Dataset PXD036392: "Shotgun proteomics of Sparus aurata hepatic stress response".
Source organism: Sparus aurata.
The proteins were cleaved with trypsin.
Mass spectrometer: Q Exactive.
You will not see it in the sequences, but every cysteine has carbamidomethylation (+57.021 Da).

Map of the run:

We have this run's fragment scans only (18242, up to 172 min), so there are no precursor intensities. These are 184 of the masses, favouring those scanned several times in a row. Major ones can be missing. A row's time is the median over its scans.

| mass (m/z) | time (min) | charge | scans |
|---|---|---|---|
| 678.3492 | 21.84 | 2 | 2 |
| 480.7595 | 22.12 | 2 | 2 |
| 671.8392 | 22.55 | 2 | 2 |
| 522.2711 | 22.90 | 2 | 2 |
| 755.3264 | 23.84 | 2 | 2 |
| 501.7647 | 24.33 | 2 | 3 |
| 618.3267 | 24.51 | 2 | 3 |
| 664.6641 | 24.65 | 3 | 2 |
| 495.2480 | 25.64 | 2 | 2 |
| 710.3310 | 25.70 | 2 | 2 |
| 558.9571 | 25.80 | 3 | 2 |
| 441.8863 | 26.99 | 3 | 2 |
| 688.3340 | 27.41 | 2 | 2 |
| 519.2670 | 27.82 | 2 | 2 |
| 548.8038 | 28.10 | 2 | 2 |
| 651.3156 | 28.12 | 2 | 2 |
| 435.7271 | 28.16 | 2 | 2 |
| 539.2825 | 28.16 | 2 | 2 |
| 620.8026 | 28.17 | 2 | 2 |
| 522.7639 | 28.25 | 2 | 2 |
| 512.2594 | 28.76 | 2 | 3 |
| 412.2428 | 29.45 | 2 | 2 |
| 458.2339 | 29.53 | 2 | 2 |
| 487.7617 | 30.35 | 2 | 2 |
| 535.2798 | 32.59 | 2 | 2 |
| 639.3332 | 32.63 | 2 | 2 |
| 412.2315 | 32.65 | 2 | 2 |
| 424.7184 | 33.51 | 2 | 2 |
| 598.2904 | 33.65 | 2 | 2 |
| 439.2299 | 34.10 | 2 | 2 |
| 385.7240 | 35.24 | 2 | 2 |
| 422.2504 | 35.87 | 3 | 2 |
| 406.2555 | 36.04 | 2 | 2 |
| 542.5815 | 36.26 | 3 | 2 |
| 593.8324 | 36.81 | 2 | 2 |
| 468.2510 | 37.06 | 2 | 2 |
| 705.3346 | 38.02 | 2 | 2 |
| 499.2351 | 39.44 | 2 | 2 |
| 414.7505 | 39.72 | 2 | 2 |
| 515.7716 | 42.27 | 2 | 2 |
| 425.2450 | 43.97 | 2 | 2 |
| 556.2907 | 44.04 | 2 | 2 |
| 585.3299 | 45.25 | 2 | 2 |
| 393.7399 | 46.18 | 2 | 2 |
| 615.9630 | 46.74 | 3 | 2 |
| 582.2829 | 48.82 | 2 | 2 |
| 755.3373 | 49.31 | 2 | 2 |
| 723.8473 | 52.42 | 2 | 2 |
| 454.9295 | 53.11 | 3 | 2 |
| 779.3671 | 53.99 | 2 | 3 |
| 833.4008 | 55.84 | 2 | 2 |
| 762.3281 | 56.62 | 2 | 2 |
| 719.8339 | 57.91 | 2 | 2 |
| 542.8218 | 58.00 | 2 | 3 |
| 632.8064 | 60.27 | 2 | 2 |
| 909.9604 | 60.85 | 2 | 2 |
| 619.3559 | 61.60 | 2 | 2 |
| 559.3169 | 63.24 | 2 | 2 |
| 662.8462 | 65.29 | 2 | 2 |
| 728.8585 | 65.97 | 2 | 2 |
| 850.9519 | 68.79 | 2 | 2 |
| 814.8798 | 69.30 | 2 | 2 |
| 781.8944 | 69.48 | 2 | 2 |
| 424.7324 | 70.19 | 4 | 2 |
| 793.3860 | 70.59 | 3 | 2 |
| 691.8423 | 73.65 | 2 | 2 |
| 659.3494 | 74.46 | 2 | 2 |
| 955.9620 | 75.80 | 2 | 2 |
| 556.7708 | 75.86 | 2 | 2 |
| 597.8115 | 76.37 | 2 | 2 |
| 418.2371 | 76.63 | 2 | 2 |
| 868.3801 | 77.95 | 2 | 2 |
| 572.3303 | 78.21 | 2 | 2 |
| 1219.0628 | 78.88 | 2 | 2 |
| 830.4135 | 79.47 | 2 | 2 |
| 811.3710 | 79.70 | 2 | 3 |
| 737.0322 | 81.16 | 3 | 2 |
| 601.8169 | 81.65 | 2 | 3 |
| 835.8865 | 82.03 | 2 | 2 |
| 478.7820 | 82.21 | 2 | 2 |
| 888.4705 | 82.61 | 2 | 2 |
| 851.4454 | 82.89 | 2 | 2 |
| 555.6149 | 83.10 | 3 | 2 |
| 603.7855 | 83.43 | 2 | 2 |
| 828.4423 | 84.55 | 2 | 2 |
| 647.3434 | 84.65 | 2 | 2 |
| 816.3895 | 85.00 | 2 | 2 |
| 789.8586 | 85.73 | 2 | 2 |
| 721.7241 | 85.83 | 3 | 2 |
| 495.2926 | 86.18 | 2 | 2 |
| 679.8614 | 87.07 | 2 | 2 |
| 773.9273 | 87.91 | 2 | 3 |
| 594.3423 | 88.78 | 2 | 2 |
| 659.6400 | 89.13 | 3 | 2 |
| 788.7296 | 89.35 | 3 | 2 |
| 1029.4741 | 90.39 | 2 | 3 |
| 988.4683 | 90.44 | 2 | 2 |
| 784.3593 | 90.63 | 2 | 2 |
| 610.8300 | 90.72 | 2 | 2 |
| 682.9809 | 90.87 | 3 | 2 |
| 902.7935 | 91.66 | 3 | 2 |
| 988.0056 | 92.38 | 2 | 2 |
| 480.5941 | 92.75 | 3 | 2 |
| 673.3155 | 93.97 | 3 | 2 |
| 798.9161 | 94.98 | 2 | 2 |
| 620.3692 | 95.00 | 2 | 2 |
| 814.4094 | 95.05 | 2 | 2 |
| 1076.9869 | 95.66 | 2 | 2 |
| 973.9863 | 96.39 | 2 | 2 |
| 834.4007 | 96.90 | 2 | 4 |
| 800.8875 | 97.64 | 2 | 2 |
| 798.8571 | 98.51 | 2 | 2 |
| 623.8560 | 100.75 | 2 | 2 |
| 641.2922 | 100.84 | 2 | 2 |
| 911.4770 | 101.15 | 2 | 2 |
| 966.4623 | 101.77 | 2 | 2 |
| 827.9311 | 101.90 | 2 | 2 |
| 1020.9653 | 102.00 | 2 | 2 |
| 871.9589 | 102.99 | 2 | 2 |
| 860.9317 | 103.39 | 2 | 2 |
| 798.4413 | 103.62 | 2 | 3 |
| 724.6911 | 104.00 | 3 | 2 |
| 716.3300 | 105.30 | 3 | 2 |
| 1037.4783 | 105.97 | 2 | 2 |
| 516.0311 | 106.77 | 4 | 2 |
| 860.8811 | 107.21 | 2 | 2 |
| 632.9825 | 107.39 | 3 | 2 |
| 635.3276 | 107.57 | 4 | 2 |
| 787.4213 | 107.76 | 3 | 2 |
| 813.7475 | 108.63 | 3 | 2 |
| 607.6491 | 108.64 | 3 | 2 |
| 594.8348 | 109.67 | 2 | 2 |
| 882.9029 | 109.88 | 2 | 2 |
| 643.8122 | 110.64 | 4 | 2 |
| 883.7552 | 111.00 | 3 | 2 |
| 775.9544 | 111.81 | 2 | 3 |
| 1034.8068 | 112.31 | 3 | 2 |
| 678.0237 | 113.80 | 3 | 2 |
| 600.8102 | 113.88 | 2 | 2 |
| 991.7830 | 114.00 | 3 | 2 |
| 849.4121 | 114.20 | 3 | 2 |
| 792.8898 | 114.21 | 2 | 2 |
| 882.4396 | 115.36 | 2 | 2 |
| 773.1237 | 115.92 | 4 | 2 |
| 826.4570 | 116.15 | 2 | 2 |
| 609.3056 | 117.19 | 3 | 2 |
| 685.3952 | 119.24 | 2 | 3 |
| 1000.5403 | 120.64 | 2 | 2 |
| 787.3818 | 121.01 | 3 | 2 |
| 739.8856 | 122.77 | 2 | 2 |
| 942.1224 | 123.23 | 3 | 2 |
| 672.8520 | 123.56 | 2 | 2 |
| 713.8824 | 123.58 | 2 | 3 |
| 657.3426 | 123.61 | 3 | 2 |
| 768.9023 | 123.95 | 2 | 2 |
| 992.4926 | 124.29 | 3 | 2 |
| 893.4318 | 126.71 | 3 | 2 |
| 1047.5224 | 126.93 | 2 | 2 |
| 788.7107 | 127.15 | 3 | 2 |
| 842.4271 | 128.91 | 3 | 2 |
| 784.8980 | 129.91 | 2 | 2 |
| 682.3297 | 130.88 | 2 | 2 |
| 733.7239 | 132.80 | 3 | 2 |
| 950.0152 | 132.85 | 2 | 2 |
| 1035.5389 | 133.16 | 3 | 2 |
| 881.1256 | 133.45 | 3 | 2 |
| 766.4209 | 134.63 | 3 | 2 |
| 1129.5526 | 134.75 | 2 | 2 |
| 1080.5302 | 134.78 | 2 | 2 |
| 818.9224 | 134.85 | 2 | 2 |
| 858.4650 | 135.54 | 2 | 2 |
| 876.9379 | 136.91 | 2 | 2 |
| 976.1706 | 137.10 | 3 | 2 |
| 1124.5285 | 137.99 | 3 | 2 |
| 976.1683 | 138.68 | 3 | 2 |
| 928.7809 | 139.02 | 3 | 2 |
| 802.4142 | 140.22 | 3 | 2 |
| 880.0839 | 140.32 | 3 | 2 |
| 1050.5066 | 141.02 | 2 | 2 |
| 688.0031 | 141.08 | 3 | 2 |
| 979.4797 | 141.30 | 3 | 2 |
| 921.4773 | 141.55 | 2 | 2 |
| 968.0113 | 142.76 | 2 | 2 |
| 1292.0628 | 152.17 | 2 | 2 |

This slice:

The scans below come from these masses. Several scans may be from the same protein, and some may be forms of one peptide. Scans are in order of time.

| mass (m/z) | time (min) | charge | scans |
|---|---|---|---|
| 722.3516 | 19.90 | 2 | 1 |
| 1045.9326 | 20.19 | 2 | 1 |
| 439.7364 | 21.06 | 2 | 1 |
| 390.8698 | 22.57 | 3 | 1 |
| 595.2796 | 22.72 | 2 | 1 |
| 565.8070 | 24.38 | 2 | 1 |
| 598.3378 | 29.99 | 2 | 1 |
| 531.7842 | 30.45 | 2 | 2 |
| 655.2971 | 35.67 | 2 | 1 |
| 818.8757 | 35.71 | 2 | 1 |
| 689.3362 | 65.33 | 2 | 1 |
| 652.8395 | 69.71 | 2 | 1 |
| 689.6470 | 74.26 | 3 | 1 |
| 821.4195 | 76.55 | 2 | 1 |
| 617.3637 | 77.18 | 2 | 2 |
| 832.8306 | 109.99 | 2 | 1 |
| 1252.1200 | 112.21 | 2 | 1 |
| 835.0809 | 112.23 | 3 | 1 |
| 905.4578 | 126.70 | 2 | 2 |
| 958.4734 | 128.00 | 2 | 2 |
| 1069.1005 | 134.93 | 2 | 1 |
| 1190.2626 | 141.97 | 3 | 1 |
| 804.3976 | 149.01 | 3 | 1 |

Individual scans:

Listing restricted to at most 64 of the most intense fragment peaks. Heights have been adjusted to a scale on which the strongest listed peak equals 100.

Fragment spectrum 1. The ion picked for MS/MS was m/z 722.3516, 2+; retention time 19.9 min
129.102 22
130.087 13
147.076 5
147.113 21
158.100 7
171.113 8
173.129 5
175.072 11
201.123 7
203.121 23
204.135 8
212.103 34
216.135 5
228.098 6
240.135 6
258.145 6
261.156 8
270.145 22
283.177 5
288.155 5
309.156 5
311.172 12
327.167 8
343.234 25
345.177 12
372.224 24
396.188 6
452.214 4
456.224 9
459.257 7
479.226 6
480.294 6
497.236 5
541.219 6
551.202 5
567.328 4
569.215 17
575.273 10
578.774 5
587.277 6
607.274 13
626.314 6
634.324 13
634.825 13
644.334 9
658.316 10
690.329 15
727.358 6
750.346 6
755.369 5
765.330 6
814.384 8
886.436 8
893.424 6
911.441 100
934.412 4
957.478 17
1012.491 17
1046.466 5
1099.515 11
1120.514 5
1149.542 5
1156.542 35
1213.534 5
Ions assigned:
  129.10 y1-18
  130.09 y1-17
  147.08 a2
  147.11 y1
  171.11 int. IG
  173.13 int. SI-28
  175.07 b2
  201.12 int. SI
  240.14 int. SIG-18
  258.15 int. SIG
  270.15 b3-18
  288.16 b3
  327.17 b4-18
  343.23 y3
  345.18 b4
  456.22 y8(2+)
  480.29 y4
  567.33 y5
  569.22 int. PSCSH
  578.77 y11(2+)
  626.31 y12-18(2+)
  727.36 y6
  814.38 y7
  893.42 y8-18
  911.44 y8
  1012.49 y9
  1099.52 y10
  1156.54 y11
Top candidate: SSIGSTPSCSHPVK (99%)
From: D-serine dehydratase (zgc:162816, A0A671YLA9)

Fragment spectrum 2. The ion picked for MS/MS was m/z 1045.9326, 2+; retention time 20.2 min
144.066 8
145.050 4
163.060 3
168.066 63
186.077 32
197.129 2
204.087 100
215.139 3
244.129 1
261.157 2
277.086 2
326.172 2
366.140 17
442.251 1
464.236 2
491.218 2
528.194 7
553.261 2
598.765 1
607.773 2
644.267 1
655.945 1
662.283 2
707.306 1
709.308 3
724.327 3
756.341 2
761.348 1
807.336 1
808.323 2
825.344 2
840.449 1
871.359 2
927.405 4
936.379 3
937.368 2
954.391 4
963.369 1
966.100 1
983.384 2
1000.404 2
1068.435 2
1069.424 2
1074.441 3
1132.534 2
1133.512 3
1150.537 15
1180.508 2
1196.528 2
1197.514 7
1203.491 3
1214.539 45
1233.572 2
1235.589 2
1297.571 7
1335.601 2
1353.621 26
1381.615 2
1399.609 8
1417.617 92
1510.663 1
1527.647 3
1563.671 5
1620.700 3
Ions assigned:
  144.07 oxonium HexNAc fragment
  168.07 oxonium HexNAc-2H2O
  186.08 oxonium HexNAc-H2O
  197.13 b2-18
  204.09 oxonium HexNAc
  215.14 b2
  244.13 y2-17
  261.16 y2
  277.09 int. EM[Oxidation]
  326.17 b3-18
  366.14 oxonium HexHexNAc
  491.22 b4
  528.19 oxonium Hex2HexNAc
  553.26 y4
  607.77 Y0(2+)
  644.27 b6-18
  662.28 b6
  707.31 y6-17
  709.31 Y1(2+)
  724.33 y6
  761.35 b7-64
  807.34 b7-18
  808.32 b7-17
  825.34 b7
  871.36 y7
  936.38 b8-18
  937.37 b8-17
  954.39 b8
  983.38 y8-17
  1000.40 y8
  1068.44 b9
  1214.54 Y0
  1417.62 Y1
  1563.67 Y1+Fuc
  1620.70 Y2
Top candidate: LTEM[Oxidation]GNYEN[Glycan:HexNAc2Hex2Fuc1]K (90%)
From: Ependymin-2-like (LOC115590600, A0A671U347)

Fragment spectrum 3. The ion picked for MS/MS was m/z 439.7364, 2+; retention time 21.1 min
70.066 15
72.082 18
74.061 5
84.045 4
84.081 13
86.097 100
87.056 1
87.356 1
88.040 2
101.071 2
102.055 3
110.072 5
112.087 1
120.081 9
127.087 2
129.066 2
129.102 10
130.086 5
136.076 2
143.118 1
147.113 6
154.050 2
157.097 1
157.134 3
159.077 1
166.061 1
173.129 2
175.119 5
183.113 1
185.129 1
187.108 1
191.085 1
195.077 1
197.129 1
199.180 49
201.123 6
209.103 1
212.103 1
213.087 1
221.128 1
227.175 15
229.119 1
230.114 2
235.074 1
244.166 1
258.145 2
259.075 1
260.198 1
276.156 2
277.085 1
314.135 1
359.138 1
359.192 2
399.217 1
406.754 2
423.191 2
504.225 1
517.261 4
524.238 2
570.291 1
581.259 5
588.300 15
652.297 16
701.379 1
Ions assigned:
  74.06 Imm-T
  84.05 Imm-E-18
  84.08 Imm-K-17
  86.10 Imm-L/I
  101.07 int. AG-28
  102.06 Imm-E
  129.07 int. AG
  129.10 y1-18
  130.09 y1-17
  147.11 y1
  157.13 int. LA-28
  159.08 int. GT
  185.13 int. LA
  199.18 a2
  212.10 int. AGT-18
  227.18 b2
  230.11 int. AGT
  258.15 y2-18
  259.08 int. M[Oxidation]E-18
  276.16 y2
  277.09 int. M[Oxidation]E
  359.19 y3-64
  423.19 y3
  517.26 y5-64
  524.24 y4
  581.26 y5
  588.30 y6-64
  652.30 y6
  701.38 y7-64
Top candidate: LLAGTM[Oxidation]EK (99%)
From: Regucalcin (RGN, A0A671YSJ5)

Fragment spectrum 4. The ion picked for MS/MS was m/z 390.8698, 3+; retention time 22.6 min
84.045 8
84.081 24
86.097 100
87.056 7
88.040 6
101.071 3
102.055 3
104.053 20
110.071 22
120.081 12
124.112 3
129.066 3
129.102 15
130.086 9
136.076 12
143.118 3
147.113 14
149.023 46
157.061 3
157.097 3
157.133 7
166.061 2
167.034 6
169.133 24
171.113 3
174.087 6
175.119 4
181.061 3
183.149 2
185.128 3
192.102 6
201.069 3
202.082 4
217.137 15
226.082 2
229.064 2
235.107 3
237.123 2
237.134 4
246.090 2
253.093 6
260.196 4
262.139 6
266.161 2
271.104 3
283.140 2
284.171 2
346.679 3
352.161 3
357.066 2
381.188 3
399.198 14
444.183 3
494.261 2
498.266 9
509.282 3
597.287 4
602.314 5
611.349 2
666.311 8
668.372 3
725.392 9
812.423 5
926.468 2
Ions assigned:
  84.08 Imm-K-17
  86.10 Imm-L/I
  87.06 Imm-N
  88.04 Imm-D
  104.05 Imm-M
  110.07 Imm-H
  129.10 y1-18
  130.09 y1-17
  143.12 int. GI-28
  147.11 y1
  171.11 int. GI
  174.09 int. NS-28
  202.08 int. NS
  217.14 a2
  237.13 int. VH
  246.09 int. MN
  253.09 int. HD
  262.14 y2
  352.16 int. VHD
  381.19 y3-18
  399.20 y3
  498.27 y4
  611.35 y5
  668.37 y6
  725.39 y7
  812.42 y8
  926.47 y9
Top candidate: IMNSGGIVHDK (99%)
From: a variant or close relative of Cholesterol 24-hydroxylase (LOC115573549, A0A671V6V6)

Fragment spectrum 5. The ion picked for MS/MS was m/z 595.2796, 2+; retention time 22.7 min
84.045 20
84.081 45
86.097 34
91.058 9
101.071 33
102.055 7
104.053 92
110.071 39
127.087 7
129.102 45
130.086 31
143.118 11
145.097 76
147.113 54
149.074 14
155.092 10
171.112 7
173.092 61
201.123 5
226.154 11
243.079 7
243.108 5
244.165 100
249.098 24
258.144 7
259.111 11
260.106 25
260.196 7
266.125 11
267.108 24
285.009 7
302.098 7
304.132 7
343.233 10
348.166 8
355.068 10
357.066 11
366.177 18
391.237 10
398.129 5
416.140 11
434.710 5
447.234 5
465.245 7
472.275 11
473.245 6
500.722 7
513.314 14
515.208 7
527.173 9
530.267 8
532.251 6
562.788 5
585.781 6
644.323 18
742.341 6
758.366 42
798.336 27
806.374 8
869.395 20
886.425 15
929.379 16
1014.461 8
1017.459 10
Ions assigned:
  84.05 Imm-E-18
  84.08 Imm-K-17
  101.07 Imm-Q
  102.06 Imm-E
  104.05 Imm-M
  129.10 y1-18
  130.09 y1-17
  145.10 a2
  147.11 y1
  173.09 b2
  226.15 y2-18
  243.11 int. QN
  244.17 y2
  260.11 int. MQ
  302.10 int. GDE
  304.13 b3
  343.23 y3
  416.14 int. NGDE
  434.71 y8-18(2+)
  472.28 y4
  500.72 y9-17(2+)
  644.32 y6
  758.37 y7
  869.40 y8-17
  886.43 y8
  1017.46 y9
Top candidate: TAMQNGDEVPK (99%)
From: Cholesterol 24-hydroxylase (LOC115573549, A0A671V6V6)

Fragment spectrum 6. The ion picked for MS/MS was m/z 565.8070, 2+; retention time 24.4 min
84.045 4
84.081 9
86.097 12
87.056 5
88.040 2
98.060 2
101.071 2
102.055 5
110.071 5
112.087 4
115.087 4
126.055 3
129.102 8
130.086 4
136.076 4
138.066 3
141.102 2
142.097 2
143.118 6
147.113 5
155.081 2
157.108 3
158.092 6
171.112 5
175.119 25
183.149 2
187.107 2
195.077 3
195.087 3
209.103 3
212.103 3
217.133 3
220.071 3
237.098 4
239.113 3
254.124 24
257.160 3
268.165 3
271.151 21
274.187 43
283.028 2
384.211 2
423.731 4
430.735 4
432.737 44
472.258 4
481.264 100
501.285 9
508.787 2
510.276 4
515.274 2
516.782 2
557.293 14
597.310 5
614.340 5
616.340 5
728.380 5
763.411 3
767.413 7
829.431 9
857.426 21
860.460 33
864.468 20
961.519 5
Ions assigned:
  84.05 Imm-E-18
  87.06 a1
  102.06 Imm-E
  112.09 Imm-R-17
  157.11 y1-18
  158.09 y1-17
  175.12 y1
  254.12 b2-17
  257.16 y2-17
  271.15 b2
  274.19 y2
  430.74 y7(2+)
  508.79 y8(2+)
  515.27 b4
  557.29 prec-17(2+)
  597.31 b5-17
  614.34 b5
  616.34 y5
  728.38 b6
  763.41 y6
  829.43 a7
  857.43 b7
  860.46 y7
Top candidate: NRPFVNEVR (99%)
From: Cholesterol 24-hydroxylase (LOC115573549, A0A671V6V6)
Likely also present: VAPPGLSHTPR [z=2] - b2 171.11, b3 268.17, y4 510.28, y7 767.41, y8 864.47, y9 961.52

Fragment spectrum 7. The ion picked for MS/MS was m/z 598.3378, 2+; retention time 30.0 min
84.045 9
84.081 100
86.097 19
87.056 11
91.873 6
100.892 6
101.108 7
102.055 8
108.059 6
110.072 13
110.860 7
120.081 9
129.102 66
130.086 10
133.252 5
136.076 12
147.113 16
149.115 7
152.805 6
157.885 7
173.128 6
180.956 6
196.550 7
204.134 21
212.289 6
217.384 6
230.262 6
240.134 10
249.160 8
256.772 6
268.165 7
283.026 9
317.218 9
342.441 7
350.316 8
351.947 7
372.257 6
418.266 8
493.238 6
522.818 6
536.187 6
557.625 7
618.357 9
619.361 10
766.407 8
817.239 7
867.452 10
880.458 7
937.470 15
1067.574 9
Ions assigned:
  84.08 Imm-K-17
  86.10 Imm-L/I
  87.06 Imm-N
  101.11 a1
  120.08 Imm-F
  129.10 y1-18
  130.09 y1-17
  147.11 y1
  204.13 y2
  317.22 y3
  418.27 y4
  766.41 y7
  867.45 y8
  1067.57 y10
Top candidate: KTVTNSFTIGK (99%)
From: Fatty acid-binding protein, liver-type (Q4QY75)

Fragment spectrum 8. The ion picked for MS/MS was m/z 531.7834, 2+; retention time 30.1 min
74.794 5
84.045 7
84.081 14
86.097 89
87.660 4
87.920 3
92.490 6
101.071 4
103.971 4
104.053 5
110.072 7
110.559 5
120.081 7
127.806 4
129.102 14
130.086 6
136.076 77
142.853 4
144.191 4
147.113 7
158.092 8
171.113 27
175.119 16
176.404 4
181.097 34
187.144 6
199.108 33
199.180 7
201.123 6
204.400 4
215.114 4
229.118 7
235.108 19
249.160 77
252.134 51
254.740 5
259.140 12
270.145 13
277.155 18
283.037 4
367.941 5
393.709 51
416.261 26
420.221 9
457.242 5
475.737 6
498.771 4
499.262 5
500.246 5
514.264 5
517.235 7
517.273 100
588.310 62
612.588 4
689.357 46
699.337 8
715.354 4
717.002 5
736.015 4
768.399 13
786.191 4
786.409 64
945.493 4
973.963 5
Ions assigned:
  86.10 Imm-L/I
  136.08 Imm-Y
  158.09 y1-17
  171.11 int. PT-28
  175.12 y1
  181.10 int. PT-18
  199.11 int. PT
  249.16 a2
  252.13 int. PTA-18
  259.14 y5(2+)
  270.15 int. PTA
  277.16 b2
  393.71 y8(2+)
  420.22 y4
  457.24 b4-18
  499.26 y5-18
  500.25 y5-17
  517.27 y5
  588.31 y6
  689.36 y7
  768.40 y8-18
  786.41 y8
Top candidate: IYPTAPGTSR (99%)
From: Cholesterol 24-hydroxylase (LOC115573549, A0A671V6V6)

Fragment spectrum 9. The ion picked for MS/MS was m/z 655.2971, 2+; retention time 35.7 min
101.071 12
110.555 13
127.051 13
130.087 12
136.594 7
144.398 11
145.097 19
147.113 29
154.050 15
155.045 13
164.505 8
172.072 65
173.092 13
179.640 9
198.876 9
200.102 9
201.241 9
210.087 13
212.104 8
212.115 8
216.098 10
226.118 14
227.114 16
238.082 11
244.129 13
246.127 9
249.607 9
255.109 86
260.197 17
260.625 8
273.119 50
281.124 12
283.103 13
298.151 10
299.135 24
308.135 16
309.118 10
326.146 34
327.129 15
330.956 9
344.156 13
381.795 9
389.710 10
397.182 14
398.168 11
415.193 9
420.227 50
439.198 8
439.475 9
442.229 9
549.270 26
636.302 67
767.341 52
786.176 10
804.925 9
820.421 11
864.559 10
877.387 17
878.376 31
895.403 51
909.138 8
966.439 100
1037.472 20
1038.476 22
Ions assigned:
  101.07 Imm-Q
  130.09 y1-17
  145.10 int. TA-28
  147.11 y1
  155.05 b2-17
  172.07 b2
  173.09 int. TA
  200.10 int. AQ
  216.10 int. NT
  226.12 int. TAA-18
  244.13 int. TAA
  255.11 b3-18
  260.20 y2
  273.12 b3
  326.15 b4-18
  327.13 b4-17
  344.16 b4
  397.18 b5-18
  398.17 b5-17
  415.19 b5
  420.23 y3
  439.20 y7-18(2+)
  549.27 y4
  636.30 y5
  767.34 y6
  877.39 y7-18
  878.38 y7-17
  895.40 y7
  966.44 y8
  1037.47 y9
  1038.48 y9+i
Top candidate: GNTAAQMSECLK (99%)
From: Leukocyte elastase inhibitor (LOC115569725, A0A671Z3E8)

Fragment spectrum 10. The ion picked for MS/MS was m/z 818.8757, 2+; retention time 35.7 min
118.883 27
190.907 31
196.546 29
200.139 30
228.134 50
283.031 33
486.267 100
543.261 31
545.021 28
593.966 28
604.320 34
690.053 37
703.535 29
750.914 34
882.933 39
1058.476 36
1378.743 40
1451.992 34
Ions assigned:
  200.14 a2
  228.13 b2
  486.27 y4
  1058.48 y9
Top candidate: QVTSYEDDVNPNQK (60%); or other (40%)
From: NBAS subunit of NRZ tethering complex (NBAS, A0A671WDC9), if the peptide is right

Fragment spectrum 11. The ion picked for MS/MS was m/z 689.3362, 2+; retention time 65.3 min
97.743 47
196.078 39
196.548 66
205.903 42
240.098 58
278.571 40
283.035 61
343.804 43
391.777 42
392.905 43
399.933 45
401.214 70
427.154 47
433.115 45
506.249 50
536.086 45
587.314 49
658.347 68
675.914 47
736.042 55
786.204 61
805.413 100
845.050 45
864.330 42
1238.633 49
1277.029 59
Ions assigned:
  240.10 b2-18
  401.21 y3
  587.31 y5
  658.35 y6
  805.41 y7
Top candidate: EQTDVFASVPER (90%)
From: Interferon-induced protein 35 (IFI35, A0A671X926)

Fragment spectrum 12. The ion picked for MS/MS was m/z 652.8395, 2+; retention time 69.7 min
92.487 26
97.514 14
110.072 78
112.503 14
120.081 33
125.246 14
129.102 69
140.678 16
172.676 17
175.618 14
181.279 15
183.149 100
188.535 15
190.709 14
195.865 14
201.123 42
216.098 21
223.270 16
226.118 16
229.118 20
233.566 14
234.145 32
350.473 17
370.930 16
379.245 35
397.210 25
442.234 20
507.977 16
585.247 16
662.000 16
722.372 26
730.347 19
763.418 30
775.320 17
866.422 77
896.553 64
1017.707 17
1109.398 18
Ions assigned:
  129.10 y1-18
  201.12 a2
  229.12 b2
  234.15 y2
  397.21 y3
  722.37 y6
  866.42 y8
Top candidate: VEPISGPLDYSK (90%)
From: D-serine dehydratase (zgc:162816, A0A671YLA9)

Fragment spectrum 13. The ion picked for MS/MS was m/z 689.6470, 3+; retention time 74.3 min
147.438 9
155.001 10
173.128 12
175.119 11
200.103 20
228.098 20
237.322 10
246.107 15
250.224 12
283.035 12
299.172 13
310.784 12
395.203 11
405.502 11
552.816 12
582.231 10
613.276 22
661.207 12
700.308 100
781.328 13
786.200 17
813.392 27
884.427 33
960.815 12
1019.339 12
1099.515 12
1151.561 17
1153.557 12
Ions assigned:
  175.12 y1
  200.10 int. QA
  228.10 b3-18
  246.11 b3
  395.20 y3
  582.23 int. PHEMS
  613.28 y5
  700.31 y6
  813.39 y7
  884.43 y8
  1099.52 y10
Top candidate: SGTVEPHEMSQAISSMGYR (90%)
From: Grancalcin (GCA, A0A671YC44)

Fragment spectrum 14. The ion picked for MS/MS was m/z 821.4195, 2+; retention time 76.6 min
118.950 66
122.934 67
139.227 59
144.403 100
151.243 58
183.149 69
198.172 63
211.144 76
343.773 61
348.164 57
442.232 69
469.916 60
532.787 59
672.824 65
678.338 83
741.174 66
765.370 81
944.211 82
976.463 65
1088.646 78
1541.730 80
Ions assigned:
  183.15 a2
  211.14 b2
  976.46 b9
Top candidate: LPTGYAMIEGHPDLK (60%); or other (40%)
From: D-serine dehydratase (zgc:162816, A0A671YLA9), if the peptide is right

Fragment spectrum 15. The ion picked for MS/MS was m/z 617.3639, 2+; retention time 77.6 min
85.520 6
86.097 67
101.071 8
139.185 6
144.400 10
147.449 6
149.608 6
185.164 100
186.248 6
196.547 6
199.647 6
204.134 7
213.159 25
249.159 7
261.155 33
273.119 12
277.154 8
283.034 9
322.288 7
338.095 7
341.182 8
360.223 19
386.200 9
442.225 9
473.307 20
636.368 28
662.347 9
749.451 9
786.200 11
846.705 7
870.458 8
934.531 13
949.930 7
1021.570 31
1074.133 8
Ions assigned:
  86.10 Imm-L/I
  101.07 Imm-Q
  185.16 a2
  204.13 y2
  213.16 b2
  249.16 int. IY-28
  261.16 y3
  273.12 int. SGQ
  277.15 int. IY
  360.22 y4
  386.20 int. LSGQ
  473.31 y5
  636.37 y6
  749.45 y7
  934.53 y9
  1021.57 y10
Top candidate: VLSGQIYLVGGK (99%)
From: Glutathione S-transferase (LOC115596412, A0A671YM61)

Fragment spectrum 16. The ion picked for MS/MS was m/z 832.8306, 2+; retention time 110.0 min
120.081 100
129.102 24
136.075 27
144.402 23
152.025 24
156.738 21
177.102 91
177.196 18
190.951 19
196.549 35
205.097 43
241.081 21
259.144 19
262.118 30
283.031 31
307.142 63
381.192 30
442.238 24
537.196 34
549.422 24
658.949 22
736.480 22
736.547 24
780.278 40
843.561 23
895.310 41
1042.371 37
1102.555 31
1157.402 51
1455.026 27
Ions assigned:
  120.08 Imm-F
  129.10 y1-18
  177.10 a2
  205.10 b2
  262.12 b3
  307.14 y2
  537.20 y4
  780.28 y6
  895.31 y7
  1042.37 y8
  1157.40 y9
Top candidate: GFGFVDFDNEDDCK (99%)
From: Nucleolin (ncl, A0A671Z3U5)

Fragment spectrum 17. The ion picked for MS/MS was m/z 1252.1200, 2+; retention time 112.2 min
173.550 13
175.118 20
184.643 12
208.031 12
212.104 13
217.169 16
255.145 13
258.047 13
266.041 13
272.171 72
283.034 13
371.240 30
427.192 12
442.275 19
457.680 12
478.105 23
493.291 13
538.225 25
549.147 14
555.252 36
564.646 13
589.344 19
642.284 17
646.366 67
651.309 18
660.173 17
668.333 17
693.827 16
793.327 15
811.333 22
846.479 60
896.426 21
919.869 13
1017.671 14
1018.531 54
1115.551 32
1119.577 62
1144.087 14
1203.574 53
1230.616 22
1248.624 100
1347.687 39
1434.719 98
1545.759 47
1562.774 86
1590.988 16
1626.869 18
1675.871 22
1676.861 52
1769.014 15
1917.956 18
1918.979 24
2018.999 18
Ions assigned:
  175.12 y1
  212.10 int. PN
  255.15 y2-17
  272.17 y2
  371.24 y3
  427.19 int. PNTN
  442.28 y4
  555.25 int. PNTNQ
  589.34 y5
  646.37 y6
  668.33 int. PNTNQI
  811.33 b7-17
  846.48 y8
  1018.53 y10
  1115.55 y21(2+)
  1119.58 y11
  1230.62 y12-18
  1248.62 y12
  1347.69 y13
  1434.72 y14
  1545.76 y15-17
  1562.77 y15
  1675.87 y16
  1917.96 y18
  2019.00 y19
Top candidate: WSPNTNQIQSVETGDTVGFAVPR (99%)
From: Regucalcin (RGN, A0A671YSJ5)

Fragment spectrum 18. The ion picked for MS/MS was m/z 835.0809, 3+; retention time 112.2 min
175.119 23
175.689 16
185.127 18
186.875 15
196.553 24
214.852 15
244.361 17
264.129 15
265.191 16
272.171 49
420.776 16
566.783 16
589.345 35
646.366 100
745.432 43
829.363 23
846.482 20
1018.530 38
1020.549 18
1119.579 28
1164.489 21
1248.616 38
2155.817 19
The same neutral mass as scan 17, at another charge and at about the same time. Shared peaks include that scan's y1, y2, y5, y6, y8, y10, y11 and y12.
Ions assigned:
  175.12 y1
  272.17 y2
  589.35 y5
  646.37 y6
  745.43 y7
  846.48 y8
  1018.53 y10
  1119.58 y11
  1248.62 y12
Top candidate: WSPNTNQIQSVETGDTVGFAVPR (90%)
From: Regucalcin (RGN, A0A671YSJ5)

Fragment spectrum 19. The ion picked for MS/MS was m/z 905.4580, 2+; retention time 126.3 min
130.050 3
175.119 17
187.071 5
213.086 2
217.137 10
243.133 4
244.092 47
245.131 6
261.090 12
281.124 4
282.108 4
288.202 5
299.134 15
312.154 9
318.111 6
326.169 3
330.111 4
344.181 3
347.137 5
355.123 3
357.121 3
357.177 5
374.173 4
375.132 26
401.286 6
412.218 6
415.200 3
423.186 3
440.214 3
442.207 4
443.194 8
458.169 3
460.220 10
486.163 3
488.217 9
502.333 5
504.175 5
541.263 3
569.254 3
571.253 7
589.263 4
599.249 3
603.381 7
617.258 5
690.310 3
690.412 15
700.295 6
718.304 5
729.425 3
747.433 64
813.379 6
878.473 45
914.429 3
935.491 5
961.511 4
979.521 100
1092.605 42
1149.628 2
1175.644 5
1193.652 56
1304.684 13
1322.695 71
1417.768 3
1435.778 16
Ions assigned:
  175.12 y1
  187.07 int. GE
  217.14 int. MI-28
  243.13 int. IE
  244.09 b3
  245.13 int. MI
  261.09 int. EM
  288.20 y2
  318.11 int. GEM
  326.17 int. IET-18
  344.18 int. IET
  347.14 a4
  357.12 b4-18
  374.17 int. EMI
  375.13 b4
  401.29 y3
  460.22 a5
  488.22 b5
  502.33 y4
  589.26 a6
  599.25 b6-18
  603.38 y5
  617.26 b6
  690.31 a7
  690.41 y6
  700.30 b7-18
  718.30 b7
  729.43 y7-18
  747.43 y7
  813.38 b8-18
  878.47 y8
  914.43 b9-18
  961.51 y9-18
  979.52 y9
  1092.61 y10
  1175.64 y11-18
  1193.65 y11
  1304.68 y12-18
  1322.70 y12
  1417.77 y13-18
  1435.78 y13
Top candidate: GGEMIETLTMGSTTLIR (99%)
From: Fatty acid-binding protein, liver-type (Q4QY75)

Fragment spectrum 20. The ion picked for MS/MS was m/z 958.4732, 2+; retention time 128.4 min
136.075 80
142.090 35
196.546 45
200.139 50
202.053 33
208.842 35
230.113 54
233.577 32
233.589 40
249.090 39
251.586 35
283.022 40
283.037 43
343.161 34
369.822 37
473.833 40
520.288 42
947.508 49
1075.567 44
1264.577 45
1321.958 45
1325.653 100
Ions assigned:
  136.08 Imm-Y
  947.51 y7
  1075.57 y8
  1325.65 y10
Top candidate: LYGEQSYQFVEHFLR (60%); or other (40%)
From: Leukocyte elastase inhibitor (LOC115569725, A0A671Z3E8), if the peptide is right

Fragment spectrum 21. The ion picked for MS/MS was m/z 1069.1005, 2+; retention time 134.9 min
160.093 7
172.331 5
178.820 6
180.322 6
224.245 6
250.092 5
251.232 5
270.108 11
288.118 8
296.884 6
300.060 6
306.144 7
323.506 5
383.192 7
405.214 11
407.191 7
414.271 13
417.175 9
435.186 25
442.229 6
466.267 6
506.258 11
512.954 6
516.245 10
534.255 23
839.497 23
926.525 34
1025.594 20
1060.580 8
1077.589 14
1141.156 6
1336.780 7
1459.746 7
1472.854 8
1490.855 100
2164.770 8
Ions assigned:
  270.11 b3-18
  288.12 b3
  306.14 int. SAF
  405.21 int. SAFV
  407.19 a4
  414.27 y4
  417.18 b4-18
  435.19 b4
  466.27 int. PGPTL
  506.26 a5
  516.25 b5-18
  534.26 b5
  839.50 y8
  926.53 y9
  1025.59 y10
  1060.58 prec-17(2+)
  1336.78 y13
  1472.85 y15-18
  1490.86 y15
Top candidate: ESAFVIPGPTLVSPVQTPIGK (90%)
From: Deaminated glutathione amidase (NIT1, A0A671VH45)

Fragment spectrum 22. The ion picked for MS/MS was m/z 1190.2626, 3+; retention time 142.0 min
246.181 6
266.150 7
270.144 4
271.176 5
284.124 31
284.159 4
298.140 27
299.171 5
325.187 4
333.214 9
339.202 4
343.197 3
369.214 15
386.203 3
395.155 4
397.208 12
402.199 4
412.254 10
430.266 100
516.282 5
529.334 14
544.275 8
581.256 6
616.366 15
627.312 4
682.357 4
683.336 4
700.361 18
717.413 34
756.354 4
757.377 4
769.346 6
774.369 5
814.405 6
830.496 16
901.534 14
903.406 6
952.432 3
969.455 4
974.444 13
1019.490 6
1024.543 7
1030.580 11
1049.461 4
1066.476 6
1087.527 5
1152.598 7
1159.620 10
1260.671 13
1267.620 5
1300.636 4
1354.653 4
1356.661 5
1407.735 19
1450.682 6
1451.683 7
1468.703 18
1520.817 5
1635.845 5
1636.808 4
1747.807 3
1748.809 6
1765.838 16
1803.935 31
Ions assigned:
  246.18 y2
  266.15 int. SVP-18
  271.18 a4
  284.12 int. PAD
  284.16 int. SVP
  298.14 int. PAE
  299.17 b4
  325.19 int. IGGP
  333.21 y3
  339.20 int. PLQ
  386.20 b5
  397.21 int. PADI
  402.20 int. SSNI
  412.25 y4-18
  430.27 y4
  529.33 y5
  544.28 int. PADIF
  581.26 int. PAEPAD
  616.37 y6
  682.36 b8-18
  683.34 b8-17
  700.36 b8
  717.41 y7
  757.38 b9
  814.41 b10
  830.50 y8
  901.53 y9
  1024.54 b12
  1030.58 y10
  1152.60 b13
  1159.62 y11
  1260.67 y12
  1267.62 b14
  1354.65 b15
  1407.74 y13
  1450.68 b16-18
  1451.68 b16-17
  1468.70 b16
  1520.82 y14
  1635.85 y15
  1748.81 b19-17
  1765.84 b19
  1803.94 y17
Top candidate: AAGVSSNIGGPLQDSNPAEPADIFTEEAITSVPSVK (99%)
From: Sorting nexin-1 (SNX1, A0A671VPE9)

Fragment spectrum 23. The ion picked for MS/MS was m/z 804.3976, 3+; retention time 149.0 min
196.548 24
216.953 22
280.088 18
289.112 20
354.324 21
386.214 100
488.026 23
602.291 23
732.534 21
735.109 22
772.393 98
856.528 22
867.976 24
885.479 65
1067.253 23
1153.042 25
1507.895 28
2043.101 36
Ions assigned:
  386.21 y3
  602.29 y5
  772.39 y7
  885.48 y8
Top candidate: QLGWTMTSFFNNVIGITDPNR (60%); or other (40%)
From: Ependymin-2-like (LOC115590600, A0A671U347), if the peptide is right

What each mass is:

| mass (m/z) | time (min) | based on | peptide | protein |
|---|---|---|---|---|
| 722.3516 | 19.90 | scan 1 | SSIGSTPSCSHPVK | D-serine dehydratase (A0A671YLA9) |
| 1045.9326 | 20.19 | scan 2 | LTEM[Oxidation]GNYEN[Glycan:HexNAc2Hex2Fuc1]K | Ependymin-2-like (A0A671U347) |
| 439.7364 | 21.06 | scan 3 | LLAGTM[Oxidation]EK | RGN |
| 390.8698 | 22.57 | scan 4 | IMNSGGIVHDK | a variant or close relative of Cholesterol 24-hydroxylase (A0A671V6V6) |
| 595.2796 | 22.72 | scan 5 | TAMQNGDEVPK | Cholesterol 24-hydroxylase (A0A671V6V6) |
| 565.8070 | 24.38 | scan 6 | NRPFVNEVR | Cholesterol 24-hydroxylase (A0A671V6V6) |
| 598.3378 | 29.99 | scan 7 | KTVTNSFTIGK | Fatty acid-binding protein, liver-type (Q4QY75) |
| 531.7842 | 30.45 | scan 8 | IYPTAPGTSR | Cholesterol 24-hydroxylase (A0A671V6V6) |
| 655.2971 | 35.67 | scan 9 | GNTAAQMSECLK | Leukocyte elastase inhibitor (A0A671Z3E8) |
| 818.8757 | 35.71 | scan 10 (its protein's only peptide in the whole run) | QVTSYEDDVNPNQK (uncertain) | NBAS, if the peptide is right (rests on one peptide) |
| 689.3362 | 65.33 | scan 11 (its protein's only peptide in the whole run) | EQTDVFASVPER | IFI35 (rests on one peptide) |
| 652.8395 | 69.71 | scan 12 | VEPISGPLDYSK | D-serine dehydratase (A0A671YLA9) |
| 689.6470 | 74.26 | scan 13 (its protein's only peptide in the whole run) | SGTVEPHEMSQAISSMGYR | GCA (rests on one peptide) |
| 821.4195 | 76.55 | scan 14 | LPTGYAMIEGHPDLK (uncertain) | D-serine dehydratase (A0A671YLA9), if the peptide is right |
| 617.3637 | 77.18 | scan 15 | VLSGQIYLVGGK | Glutathione S-transferase (A0A671YM61) |
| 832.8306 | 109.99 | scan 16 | GFGFVDFDNEDDCK | ncl |
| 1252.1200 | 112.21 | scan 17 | WSPNTNQIQSVETGDTVGFAVPR | RGN |
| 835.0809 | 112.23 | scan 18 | WSPNTNQIQSVETGDTVGFAVPR | RGN |
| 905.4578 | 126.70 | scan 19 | GGEMIETLTMGSTTLIR | Fatty acid-binding protein, liver-type (Q4QY75) |
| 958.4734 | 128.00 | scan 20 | LYGEQSYQFVEHFLR (uncertain) | Leukocyte elastase inhibitor (A0A671Z3E8), if the peptide is right |
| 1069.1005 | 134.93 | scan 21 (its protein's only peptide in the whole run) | ESAFVIPGPTLVSPVQTPIGK | NIT1 (rests on one peptide) |
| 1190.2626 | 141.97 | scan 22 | AAGVSSNIGGPLQDSNPAEPADIFTEEAITSVPSVK | SNX1 |
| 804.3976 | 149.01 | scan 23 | QLGWTMTSFFNNVIGITDPNR (uncertain) | Ependymin-2-like (A0A671U347), if the peptide is right |

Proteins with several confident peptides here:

- Scans 1 and 12: 2 peptides of D-serine dehydratase (zgc:162816, A0A671YLA9). These scans cover residues 213-226 and 317-328 of its 370 residues. Scan 14 may belong here too.
- Scans 3, 17 and 18: 2 peptides of Regucalcin (RGN, A0A671YSJ5). These scans cover residues 44-66 and 115-122 of its 301 residues.
- Scans 4, 5, 6 and 8: 4 peptides of Cholesterol 24-hydroxylase (LOC115573549, A0A671V6V6) or of its close relatives.
- Scans 7 and 19: 2 peptides of Fatty acid-binding protein, liver-type (Q4QY75). These scans cover residues 57-67 and 105-121 of its 126 residues.